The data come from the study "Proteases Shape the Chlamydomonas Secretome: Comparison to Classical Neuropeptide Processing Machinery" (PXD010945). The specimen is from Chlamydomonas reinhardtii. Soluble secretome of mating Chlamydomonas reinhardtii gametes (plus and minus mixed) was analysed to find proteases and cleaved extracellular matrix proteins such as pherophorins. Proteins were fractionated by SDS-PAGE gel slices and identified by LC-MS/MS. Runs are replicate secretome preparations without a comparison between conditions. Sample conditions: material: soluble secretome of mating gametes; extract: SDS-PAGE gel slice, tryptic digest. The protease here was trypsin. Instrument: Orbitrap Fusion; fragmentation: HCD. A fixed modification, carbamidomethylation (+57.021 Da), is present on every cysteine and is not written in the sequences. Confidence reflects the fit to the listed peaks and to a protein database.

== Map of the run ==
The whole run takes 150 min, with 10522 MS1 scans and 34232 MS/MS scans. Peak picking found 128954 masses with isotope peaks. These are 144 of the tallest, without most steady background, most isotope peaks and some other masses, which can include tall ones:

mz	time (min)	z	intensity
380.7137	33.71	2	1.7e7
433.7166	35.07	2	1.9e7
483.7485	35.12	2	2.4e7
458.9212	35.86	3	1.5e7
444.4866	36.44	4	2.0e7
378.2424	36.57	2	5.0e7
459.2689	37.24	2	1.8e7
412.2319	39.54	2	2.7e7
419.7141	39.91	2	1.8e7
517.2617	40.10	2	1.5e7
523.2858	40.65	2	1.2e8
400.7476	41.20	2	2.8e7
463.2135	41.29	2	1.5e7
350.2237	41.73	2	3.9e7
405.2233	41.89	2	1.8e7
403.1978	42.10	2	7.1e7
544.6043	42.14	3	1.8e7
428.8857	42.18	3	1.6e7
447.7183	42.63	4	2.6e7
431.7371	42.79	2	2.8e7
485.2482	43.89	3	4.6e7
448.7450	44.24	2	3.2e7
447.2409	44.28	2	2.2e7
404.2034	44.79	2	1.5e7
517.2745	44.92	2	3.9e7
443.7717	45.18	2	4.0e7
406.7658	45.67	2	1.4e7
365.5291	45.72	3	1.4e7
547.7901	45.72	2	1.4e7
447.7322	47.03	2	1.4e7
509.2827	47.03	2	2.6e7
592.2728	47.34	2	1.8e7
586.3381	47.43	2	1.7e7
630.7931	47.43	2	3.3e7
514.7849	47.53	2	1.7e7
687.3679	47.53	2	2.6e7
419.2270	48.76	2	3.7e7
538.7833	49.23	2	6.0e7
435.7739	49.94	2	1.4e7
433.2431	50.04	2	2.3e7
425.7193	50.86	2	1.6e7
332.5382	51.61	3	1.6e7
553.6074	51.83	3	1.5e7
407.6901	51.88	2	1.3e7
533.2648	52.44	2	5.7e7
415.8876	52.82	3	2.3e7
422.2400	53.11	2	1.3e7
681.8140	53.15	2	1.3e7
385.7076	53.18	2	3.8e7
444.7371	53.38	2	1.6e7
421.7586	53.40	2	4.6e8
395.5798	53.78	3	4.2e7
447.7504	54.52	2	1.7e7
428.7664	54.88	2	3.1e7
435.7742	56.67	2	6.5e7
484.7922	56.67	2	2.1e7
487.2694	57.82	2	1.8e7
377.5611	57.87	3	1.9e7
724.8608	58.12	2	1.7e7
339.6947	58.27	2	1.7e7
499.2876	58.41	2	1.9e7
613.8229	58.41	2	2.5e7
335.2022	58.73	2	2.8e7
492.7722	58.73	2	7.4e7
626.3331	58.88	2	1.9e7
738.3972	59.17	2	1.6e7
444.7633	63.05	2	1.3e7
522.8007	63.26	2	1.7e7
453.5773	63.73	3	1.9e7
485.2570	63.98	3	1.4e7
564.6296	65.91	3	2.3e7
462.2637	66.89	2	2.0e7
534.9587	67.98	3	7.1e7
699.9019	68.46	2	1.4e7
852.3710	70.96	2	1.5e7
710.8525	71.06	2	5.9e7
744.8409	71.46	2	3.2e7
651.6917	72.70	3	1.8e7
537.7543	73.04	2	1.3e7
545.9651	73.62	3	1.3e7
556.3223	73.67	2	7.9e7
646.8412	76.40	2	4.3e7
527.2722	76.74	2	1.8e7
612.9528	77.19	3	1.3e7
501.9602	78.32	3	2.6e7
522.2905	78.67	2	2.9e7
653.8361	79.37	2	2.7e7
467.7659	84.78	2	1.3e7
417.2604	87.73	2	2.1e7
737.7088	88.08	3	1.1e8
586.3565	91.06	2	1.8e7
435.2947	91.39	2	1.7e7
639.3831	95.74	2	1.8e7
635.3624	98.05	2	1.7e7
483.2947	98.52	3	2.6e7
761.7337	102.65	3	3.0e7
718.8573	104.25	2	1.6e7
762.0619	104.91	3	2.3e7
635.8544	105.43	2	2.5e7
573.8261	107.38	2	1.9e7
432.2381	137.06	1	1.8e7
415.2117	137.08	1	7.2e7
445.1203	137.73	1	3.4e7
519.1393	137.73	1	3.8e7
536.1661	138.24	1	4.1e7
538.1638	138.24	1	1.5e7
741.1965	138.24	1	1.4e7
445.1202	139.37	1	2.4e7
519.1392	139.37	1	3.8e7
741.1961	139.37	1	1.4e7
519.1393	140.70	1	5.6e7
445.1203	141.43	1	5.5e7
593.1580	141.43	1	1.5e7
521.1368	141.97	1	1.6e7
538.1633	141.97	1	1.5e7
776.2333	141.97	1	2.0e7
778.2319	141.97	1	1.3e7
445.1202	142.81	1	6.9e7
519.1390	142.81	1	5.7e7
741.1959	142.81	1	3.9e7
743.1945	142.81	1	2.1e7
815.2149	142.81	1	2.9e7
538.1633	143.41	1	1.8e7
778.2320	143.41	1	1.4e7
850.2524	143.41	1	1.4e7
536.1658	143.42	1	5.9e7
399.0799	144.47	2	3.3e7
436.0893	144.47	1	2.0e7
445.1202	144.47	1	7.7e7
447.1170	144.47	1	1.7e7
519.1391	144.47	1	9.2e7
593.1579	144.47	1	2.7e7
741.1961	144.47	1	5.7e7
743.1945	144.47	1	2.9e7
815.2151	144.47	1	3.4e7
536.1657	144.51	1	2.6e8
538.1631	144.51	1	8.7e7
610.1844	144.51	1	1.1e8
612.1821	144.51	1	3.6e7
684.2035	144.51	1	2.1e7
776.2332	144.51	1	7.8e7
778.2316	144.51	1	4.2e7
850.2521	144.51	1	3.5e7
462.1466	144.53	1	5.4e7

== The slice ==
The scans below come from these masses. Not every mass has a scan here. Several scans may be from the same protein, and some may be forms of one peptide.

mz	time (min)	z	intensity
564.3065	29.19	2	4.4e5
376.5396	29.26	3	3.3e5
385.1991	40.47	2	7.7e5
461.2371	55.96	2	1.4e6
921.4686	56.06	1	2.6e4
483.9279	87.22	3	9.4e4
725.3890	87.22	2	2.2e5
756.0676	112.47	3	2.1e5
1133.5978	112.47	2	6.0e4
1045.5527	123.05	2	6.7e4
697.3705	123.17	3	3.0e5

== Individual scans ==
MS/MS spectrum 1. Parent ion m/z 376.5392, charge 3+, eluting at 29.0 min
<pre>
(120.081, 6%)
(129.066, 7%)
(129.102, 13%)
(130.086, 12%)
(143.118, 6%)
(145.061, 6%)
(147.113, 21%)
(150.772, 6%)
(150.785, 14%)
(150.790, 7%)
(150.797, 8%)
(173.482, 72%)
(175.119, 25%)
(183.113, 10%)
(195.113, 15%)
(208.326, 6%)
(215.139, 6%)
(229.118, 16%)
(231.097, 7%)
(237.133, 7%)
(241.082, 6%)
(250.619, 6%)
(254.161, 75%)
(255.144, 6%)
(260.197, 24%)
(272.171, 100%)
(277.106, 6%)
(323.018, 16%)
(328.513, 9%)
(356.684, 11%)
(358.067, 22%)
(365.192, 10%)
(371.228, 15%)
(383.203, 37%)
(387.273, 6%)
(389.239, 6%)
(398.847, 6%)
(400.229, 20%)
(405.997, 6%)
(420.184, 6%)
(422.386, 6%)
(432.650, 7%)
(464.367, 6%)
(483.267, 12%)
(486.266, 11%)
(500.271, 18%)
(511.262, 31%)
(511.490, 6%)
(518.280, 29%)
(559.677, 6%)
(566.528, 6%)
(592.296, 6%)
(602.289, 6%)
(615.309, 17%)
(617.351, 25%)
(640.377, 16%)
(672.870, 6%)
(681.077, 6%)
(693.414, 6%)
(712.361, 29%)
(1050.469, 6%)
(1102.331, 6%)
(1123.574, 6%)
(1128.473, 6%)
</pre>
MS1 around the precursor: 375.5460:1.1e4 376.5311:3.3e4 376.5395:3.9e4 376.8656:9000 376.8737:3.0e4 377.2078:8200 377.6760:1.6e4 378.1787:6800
Fragment matches:
254.161  b2
383.203  b3
511.262  b4
518.280  y4
617.351  y5
260.197  y2
147.113  y1
500.271  y4-H2O
371.228  y3-H2O
129.102  y1-H2O
130.086  y1-NH3
483.267  a4
365.192  b3-H2O
237.133  b2-NH3
389.239  y3
Candidate: RPEQVEELK (confidence 99%)

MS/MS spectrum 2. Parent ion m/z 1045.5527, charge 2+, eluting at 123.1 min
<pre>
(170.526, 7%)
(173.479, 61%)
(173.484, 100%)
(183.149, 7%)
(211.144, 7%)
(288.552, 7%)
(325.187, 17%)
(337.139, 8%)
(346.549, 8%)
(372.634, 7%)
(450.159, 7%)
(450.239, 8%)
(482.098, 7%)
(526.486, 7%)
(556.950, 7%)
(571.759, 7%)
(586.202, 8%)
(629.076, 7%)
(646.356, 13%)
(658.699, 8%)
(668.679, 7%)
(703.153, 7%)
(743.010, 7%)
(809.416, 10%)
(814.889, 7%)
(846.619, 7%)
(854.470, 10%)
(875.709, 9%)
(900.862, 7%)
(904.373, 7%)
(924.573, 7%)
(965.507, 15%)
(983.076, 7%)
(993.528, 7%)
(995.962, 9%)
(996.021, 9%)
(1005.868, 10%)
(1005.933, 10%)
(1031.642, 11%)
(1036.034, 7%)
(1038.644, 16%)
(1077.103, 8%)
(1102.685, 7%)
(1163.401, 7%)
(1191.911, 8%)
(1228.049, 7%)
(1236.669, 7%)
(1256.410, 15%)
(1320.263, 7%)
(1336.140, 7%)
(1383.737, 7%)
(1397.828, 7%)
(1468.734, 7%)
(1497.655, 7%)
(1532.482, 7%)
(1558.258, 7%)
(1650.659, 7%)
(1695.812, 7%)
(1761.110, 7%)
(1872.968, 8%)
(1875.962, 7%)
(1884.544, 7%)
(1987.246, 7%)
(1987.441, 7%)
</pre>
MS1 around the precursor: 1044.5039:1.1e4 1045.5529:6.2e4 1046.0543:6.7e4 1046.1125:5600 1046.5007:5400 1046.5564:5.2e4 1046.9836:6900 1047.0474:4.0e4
Fragment matches:
325.187  b3
965.507  y9
646.356  y6
809.416  y7
183.149  a2
1236.669  y12
211.144  b2
1383.737  y13
Candidate: PLNPADVFSALGVYPGFTPK (confidence 90%)

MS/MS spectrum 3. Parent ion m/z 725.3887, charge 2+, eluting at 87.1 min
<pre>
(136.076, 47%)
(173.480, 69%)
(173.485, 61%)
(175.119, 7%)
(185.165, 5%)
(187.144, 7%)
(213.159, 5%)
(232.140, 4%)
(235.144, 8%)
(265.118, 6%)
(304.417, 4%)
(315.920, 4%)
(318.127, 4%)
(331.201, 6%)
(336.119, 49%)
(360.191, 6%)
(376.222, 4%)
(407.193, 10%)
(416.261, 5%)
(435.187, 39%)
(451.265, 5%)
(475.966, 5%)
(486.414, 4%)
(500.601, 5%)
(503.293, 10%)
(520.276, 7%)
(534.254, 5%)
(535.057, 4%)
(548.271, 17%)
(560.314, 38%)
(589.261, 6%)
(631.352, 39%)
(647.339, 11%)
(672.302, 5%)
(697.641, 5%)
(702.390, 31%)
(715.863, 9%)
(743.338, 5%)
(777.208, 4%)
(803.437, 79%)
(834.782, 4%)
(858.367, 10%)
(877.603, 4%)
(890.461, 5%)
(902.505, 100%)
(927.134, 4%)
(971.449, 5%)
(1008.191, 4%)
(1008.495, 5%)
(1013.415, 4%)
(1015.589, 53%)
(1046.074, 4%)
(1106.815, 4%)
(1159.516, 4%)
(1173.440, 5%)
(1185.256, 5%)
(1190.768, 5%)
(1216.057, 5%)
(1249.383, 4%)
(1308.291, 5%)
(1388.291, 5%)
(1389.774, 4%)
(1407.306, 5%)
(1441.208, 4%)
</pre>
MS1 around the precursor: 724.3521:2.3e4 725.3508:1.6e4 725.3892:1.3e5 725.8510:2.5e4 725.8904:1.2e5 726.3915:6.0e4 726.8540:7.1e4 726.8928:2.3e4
Fragment matches:
902.505  y10
803.437  y9
1015.589  y11
336.119  b3
136.076  immonium Y
435.187  b4
631.352  y7
560.314  y6
702.390  y8
548.271  b5
647.339  b6
407.193  a4
503.293  y5
175.119  y1
520.276  a5
416.261  y4
185.165  int(VI-CO)
213.159  int(VI)
890.461  b9
376.222  int(YVI)
232.140  y2
Candidate: GDYVIVTAAGSALGR (confidence 99%)

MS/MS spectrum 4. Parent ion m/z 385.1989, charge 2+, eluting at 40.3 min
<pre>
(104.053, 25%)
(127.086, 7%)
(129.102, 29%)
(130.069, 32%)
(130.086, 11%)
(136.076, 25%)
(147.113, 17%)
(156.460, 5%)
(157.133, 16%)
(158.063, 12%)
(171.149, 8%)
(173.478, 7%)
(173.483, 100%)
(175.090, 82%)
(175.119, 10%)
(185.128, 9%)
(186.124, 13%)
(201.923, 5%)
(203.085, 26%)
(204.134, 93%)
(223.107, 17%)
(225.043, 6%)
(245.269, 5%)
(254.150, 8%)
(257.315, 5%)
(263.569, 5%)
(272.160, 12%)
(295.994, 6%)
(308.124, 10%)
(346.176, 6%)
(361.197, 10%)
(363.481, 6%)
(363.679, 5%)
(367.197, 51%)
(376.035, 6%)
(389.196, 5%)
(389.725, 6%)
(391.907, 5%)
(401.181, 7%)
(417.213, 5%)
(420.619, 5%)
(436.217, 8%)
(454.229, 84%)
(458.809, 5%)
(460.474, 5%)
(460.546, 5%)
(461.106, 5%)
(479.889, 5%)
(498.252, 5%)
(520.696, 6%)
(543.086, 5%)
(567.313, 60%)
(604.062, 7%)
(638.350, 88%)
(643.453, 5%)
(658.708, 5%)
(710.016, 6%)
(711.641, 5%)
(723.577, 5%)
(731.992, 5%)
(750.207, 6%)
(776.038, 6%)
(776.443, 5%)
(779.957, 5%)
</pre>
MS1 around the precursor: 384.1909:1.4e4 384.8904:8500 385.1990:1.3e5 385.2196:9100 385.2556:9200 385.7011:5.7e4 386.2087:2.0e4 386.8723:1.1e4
Fragment matches:
204.134  y2
638.350  y6
454.229  y4
175.090  a2
567.313  y5
367.197  y3
129.102  y1-H2O
203.085  b2
104.053  immonium M
136.076  immonium Y
147.113  y1
157.133  int(AI-CO)
186.124  y2-H2O
272.160  int(AIS)
130.086  y1-NH3
308.124  int(SYG)
185.128  int(AI)
436.217  y4-H2O
254.150  int(AIS-H2O)
Candidate: MAISYGK (confidence 99%)

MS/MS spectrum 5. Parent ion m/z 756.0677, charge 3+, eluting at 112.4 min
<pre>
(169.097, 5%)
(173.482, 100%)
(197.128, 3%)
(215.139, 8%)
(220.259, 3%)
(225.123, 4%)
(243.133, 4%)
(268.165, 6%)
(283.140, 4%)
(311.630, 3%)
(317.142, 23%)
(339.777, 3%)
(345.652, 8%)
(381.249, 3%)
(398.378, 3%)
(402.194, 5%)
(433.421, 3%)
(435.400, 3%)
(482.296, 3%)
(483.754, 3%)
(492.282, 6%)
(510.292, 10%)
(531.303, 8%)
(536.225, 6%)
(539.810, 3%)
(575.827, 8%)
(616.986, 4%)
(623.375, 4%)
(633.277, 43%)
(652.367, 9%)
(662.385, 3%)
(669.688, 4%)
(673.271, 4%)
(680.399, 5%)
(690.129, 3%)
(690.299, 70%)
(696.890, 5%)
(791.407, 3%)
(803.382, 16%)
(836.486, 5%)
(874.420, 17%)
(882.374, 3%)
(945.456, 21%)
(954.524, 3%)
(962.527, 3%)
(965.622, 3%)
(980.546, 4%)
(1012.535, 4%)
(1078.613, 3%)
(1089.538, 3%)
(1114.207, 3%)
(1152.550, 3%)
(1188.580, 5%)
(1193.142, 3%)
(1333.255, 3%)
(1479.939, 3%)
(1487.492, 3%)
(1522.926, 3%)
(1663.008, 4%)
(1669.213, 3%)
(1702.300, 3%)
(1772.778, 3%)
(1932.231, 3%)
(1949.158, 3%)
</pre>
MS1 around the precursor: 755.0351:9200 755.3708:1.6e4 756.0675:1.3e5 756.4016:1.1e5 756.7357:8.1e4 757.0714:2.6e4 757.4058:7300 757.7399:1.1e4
Fragment matches:
690.299  y7
633.277  y6
317.142  y6(2+)
945.456  y10
874.420  y9
803.382  y8
510.292  b5
345.652  y7(2+)
215.139  a2
536.225  y5
268.165  int(PAV)
492.282  b5-H2O
169.097  int(PA)
402.194  y8(2+)
1188.580  y13
680.399  b7
623.375  b6
225.123  b2-H2O
243.133  b2
673.271  y7-NH3
1012.535  y22(2+)
662.385  b7-H2O
482.296  a5
1078.613  b11
381.249  int(LPAV)
Candidate: ELPAVLGLEGVGSVAALGPGCSGR (confidence 90%)

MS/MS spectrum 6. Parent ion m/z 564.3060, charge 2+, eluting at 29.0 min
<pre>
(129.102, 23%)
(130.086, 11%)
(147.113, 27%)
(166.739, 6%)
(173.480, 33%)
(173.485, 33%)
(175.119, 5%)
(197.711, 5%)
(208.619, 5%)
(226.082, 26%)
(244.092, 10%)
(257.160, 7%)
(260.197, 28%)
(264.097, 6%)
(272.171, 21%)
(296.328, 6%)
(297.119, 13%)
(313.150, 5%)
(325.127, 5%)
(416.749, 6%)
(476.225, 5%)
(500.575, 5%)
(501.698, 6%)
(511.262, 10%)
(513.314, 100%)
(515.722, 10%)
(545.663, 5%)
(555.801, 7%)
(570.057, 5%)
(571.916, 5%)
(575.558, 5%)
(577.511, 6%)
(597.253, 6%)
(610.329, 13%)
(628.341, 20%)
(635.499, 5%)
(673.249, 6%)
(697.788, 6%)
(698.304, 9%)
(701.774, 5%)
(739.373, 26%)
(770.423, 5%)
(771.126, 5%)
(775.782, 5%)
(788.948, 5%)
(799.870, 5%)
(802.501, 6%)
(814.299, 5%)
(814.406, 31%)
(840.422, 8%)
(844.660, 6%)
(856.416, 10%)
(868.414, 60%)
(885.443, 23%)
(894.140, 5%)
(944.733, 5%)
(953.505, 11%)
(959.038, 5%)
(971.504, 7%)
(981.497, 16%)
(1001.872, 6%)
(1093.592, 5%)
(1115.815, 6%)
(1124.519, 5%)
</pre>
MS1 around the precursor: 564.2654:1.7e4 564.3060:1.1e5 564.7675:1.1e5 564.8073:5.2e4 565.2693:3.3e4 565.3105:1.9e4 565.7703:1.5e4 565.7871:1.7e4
Same neutral mass as scan 1, at another charge and at about the same time. Shared peaks include scan 1's b4, y1 and y2.
Fragment matches:
868.414  b7
260.197  y2
147.113  y1
739.373  b6
129.102  y1-H2O
981.497  b8
610.329  b5
953.505  a8
130.086  y1-NH3
511.262  b4
840.422  a7
971.504  y8
Candidate: RPEQVEELK (confidence 99%)
Another precursor seems to contribute: ENAGEDPGLAR/2 at m/z 564.77, with y1 175.119, b2 244.092, y5 513.314, y6 628.341, y8 814.406, y9 885.443

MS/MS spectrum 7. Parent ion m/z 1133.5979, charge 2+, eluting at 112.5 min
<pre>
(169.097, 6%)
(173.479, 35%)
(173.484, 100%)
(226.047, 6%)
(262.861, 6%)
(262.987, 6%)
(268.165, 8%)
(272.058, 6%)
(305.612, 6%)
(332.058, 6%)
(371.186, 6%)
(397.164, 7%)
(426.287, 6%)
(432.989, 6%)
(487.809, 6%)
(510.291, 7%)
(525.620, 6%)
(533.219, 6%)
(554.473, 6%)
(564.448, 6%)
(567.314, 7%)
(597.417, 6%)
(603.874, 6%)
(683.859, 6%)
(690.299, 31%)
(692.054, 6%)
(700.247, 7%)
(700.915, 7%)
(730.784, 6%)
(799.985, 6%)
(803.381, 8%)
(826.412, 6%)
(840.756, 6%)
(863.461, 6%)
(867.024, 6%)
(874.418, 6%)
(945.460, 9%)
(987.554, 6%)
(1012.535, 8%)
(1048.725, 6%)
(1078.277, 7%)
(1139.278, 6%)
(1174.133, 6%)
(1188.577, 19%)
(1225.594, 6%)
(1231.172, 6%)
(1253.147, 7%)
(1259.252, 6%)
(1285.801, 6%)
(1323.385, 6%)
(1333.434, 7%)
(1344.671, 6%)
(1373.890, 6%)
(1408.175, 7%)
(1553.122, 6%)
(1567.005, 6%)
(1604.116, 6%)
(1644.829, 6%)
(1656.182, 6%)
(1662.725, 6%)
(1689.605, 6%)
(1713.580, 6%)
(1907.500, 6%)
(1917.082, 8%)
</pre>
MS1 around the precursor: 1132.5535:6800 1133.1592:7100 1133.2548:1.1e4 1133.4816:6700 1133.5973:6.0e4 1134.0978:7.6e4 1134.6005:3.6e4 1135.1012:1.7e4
The same neutral mass as scan 5, in a different charge state and at about the same time. The peaks in common include scan 5's b5, y7, y8, y9, y10, y13 and y22(2+).
Fragment matches:
690.299  y7
1188.577  y13
945.460  y10
1012.535  y22(2+)
803.381  y8
510.291  b5
874.418  y9
1344.671  y15
Candidate: ELPAVLGLEGVGSVAALGPGCSGR (confidence 90%)

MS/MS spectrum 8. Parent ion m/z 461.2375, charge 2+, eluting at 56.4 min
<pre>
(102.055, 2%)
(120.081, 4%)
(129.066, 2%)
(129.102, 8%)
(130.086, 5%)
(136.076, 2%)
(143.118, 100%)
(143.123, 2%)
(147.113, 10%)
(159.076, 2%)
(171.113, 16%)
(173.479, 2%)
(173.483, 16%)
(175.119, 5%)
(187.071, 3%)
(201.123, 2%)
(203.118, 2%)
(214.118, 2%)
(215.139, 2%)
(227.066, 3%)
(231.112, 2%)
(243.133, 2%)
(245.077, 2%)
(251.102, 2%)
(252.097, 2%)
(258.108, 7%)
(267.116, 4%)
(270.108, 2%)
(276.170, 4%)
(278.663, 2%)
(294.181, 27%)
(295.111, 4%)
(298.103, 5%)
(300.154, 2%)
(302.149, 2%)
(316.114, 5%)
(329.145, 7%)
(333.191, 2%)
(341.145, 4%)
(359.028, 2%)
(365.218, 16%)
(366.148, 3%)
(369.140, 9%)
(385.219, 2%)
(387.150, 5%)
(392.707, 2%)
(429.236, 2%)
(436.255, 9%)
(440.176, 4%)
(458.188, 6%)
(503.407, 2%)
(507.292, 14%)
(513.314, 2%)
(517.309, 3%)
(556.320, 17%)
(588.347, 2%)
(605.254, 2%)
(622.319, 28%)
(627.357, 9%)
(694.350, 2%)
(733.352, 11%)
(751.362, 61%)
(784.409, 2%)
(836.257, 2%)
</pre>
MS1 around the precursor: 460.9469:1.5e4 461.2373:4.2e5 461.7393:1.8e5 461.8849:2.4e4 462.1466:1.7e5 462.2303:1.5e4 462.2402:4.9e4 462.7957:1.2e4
Fragment matches:
143.118  a2
751.362  y7
622.319  y6
294.181  y2
171.113  b2
365.218  y3
507.292  y5
733.352  y7-H2O
147.113  y1
436.255  y4
129.102  y1-H2O
258.108  int(DAA)
329.145  int(DAAA)
316.114  int(EDA)
298.103  int(EDA-H2O)
130.086  y1-NH3
387.150  int(EDAA)
120.081  immonium F
276.170  y2-H2O
227.066  int(ED-H2O)
187.071  int(DA)
243.133  int(LE)
245.077  int(ED)
214.118  int(AAA)
300.154  b3
159.076  int(DA-CO)
102.055  immonium E
215.139  int(LE-CO)
Candidate: GLEDAAAFK (confidence 99%)

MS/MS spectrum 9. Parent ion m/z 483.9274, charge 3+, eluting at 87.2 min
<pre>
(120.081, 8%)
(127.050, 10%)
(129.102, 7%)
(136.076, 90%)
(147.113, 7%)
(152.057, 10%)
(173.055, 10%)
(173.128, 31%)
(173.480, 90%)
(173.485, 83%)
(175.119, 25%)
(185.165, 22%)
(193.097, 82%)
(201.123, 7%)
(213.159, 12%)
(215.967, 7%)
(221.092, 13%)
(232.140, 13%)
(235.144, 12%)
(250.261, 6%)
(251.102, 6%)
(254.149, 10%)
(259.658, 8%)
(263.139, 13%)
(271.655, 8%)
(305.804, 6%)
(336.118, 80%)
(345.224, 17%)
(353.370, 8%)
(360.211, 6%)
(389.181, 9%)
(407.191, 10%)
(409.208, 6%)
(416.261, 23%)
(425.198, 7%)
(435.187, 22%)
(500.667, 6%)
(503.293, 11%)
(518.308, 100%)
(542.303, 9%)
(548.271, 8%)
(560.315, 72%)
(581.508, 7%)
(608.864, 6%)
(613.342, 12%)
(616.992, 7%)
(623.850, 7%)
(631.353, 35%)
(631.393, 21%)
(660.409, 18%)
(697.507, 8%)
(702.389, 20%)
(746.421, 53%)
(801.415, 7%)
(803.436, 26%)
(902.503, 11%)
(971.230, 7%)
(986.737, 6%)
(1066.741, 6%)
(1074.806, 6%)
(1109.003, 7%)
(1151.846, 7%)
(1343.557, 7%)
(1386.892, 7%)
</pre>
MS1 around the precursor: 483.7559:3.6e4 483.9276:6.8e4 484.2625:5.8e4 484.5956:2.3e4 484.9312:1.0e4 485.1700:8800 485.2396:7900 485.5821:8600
The same neutral mass as scan 3, at another charge and at about the same time. Shared peaks include scan 3's y2, y4, y5, y6, y7, y8, y9 and y10.
Fragment matches:
136.076  immonium Y
336.118  b3
560.315  y6
631.353  y7
803.436  y9
175.119  y1
416.261  y4
435.187  b4
702.389  y8
345.224  y3
232.140  y2
613.342  y7-H2O
503.293  y5
902.503  y10
407.191  a4
173.055  b2
542.303  y6-H2O
548.271  b5
271.655  y6-H2O(2+)
801.415  b8-H2O
Candidate: GDYVIVTAAGSALGR (confidence 99%)

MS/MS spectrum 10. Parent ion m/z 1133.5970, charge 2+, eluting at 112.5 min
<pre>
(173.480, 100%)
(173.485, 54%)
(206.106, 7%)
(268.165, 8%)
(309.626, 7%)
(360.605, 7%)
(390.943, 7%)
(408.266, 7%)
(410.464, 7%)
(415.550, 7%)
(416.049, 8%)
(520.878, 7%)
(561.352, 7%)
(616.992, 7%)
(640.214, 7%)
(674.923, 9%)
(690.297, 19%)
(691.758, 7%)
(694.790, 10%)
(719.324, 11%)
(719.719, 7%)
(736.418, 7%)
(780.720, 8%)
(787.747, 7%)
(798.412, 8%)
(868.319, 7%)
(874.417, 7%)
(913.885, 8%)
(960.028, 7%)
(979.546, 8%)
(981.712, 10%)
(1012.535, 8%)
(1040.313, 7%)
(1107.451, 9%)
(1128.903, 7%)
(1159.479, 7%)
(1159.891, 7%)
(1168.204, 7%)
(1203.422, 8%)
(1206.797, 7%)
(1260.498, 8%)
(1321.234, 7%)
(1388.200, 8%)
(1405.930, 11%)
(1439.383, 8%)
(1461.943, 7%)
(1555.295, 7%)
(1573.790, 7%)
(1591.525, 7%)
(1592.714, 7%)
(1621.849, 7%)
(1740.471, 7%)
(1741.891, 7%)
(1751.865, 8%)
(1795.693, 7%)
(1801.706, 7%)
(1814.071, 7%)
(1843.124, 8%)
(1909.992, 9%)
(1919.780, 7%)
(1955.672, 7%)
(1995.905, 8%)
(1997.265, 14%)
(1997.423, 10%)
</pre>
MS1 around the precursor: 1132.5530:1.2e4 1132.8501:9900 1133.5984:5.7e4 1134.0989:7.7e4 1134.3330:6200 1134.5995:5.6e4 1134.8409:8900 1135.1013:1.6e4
The same precursor as scan 7 and at about the same time. Shared peaks include that scan's y7, y9 and y22(2+).
Fragment matches:
690.297  y7
1909.992  y21-NH3
979.546  b10
1012.535  y22(2+)
874.417  y9
Candidate: ELPAVLGLEGVGSVAALGPGCSGR (confidence 60%)

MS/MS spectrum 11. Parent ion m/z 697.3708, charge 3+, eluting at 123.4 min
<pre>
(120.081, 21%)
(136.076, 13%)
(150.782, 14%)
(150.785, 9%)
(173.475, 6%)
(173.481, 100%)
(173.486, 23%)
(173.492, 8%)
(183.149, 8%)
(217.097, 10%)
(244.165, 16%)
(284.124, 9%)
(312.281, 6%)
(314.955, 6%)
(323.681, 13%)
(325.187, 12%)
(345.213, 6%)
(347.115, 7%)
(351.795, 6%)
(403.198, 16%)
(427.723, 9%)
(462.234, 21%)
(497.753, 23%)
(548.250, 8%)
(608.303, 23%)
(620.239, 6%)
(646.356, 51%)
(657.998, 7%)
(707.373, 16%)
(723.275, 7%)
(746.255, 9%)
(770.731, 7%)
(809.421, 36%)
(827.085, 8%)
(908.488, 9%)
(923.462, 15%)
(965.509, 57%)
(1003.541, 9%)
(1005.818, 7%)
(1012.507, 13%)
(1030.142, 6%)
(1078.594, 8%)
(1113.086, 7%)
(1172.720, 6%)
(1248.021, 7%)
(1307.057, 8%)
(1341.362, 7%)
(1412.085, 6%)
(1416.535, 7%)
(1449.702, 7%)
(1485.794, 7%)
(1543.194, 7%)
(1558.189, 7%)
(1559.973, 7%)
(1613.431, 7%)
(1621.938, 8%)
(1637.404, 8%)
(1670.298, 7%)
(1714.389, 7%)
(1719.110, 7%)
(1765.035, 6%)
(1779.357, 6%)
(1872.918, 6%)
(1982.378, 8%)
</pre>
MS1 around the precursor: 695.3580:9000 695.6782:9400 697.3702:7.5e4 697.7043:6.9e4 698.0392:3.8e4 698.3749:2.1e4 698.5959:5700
The same neutral mass as scan 2, in a different charge state and at about the same time. Shared peaks include scan 2's b3, y6, y7 and y9.
Fragment matches:
965.509  y9
646.356  y6
809.421  y7
608.303  b6
120.081  immonium F
244.165  y2
403.198  int(PGFT)
707.373  b7
923.462  b9-H2O
323.681  y6(2+)
136.076  immonium Y
1012.507  b10
325.187  b3
284.124  int(PAD)
908.488  y8
183.149  a2
1078.594  y10
345.213  y3
Candidate: PLNPADVFSALGVYPGFTPK (confidence 99%)

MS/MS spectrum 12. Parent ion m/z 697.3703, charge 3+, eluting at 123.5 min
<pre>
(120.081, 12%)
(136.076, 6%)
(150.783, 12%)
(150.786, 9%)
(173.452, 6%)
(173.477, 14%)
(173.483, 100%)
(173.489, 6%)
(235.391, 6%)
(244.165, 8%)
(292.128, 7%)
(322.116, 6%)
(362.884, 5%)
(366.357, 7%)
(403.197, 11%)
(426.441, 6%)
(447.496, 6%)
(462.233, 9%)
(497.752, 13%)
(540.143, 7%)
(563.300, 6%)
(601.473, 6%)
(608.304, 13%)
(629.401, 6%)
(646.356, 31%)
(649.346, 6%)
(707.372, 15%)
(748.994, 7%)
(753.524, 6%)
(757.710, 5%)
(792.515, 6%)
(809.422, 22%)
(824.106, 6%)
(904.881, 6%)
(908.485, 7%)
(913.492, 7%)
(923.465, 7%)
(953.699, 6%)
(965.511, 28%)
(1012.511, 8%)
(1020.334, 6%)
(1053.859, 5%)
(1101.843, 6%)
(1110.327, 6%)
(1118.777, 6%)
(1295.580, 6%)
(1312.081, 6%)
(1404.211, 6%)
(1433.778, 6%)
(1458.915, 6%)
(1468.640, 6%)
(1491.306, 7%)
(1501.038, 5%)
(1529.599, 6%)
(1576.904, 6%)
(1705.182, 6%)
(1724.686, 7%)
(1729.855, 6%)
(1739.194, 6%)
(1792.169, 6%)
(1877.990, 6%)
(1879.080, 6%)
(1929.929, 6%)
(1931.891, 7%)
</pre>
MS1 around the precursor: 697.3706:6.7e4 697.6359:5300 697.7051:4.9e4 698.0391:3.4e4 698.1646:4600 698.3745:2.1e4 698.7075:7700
The same precursor as scan 11 and at about the same time. Shared peaks include that scan's b6, b7, b10, y2, y6, y7, y8 and y9.
Fragment matches:
646.356  y6
965.511  y9
809.422  y7
707.372  b7
608.304  b6
120.081  immonium F
403.197  int(PGFT)
1012.511  b10
244.165  y2
923.465  b9-H2O
908.485  y8
136.076  immonium Y
Candidate: PLNPADVFSALGVYPGFTPK (confidence 90%)

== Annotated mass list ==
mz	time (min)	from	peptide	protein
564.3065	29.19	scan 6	RPEQVEELK	Enoyl reductase (ER) domain-containing protein (A8J6Y3)
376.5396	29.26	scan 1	RPEQVEELK	Enoyl reductase (ER) domain-containing protein (A8J6Y3)
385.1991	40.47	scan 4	MAISYGK	Enoyl reductase (ER) domain-containing protein (A8J6Y3)
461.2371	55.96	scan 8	GLEDAAAFK	Enoyl reductase (ER) domain-containing protein (A8J6Y3)
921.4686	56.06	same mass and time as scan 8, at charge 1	GLEDAAAFK	Enoyl reductase (ER) domain-containing protein (A8J6Y3)
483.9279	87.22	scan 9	GDYVIVTAAGSALGR	Enoyl reductase (ER) domain-containing protein (A8J6Y3)
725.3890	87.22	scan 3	GDYVIVTAAGSALGR	Enoyl reductase (ER) domain-containing protein (A8J6Y3)
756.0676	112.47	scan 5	ELPAVLGLEGVGSVAALGPGCSGR	Enoyl reductase (ER) domain-containing protein (A8J6Y3)
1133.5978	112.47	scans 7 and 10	ELPAVLGLEGVGSVAALGPGCSGR	Enoyl reductase (ER) domain-containing protein (A8J6Y3)
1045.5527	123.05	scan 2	PLNPADVFSALGVYPGFTPK	Enoyl reductase (ER) domain-containing protein (A8J6Y3)
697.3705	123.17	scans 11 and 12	PLNPADVFSALGVYPGFTPK	Enoyl reductase (ER) domain-containing protein (A8J6Y3)

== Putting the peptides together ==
- Scans 1, 2, 3, 4, 5, 6, 7, 8, 9, 11 and 12: 6 peptides of Enoyl reductase (ER) domain-containing protein (CHLRE_11g476550v5, A8J6Y3). These scans cover residues 47-90, 157-178, 191-199 and 211-219 of its 347 residues. Scan 10 may belong here too.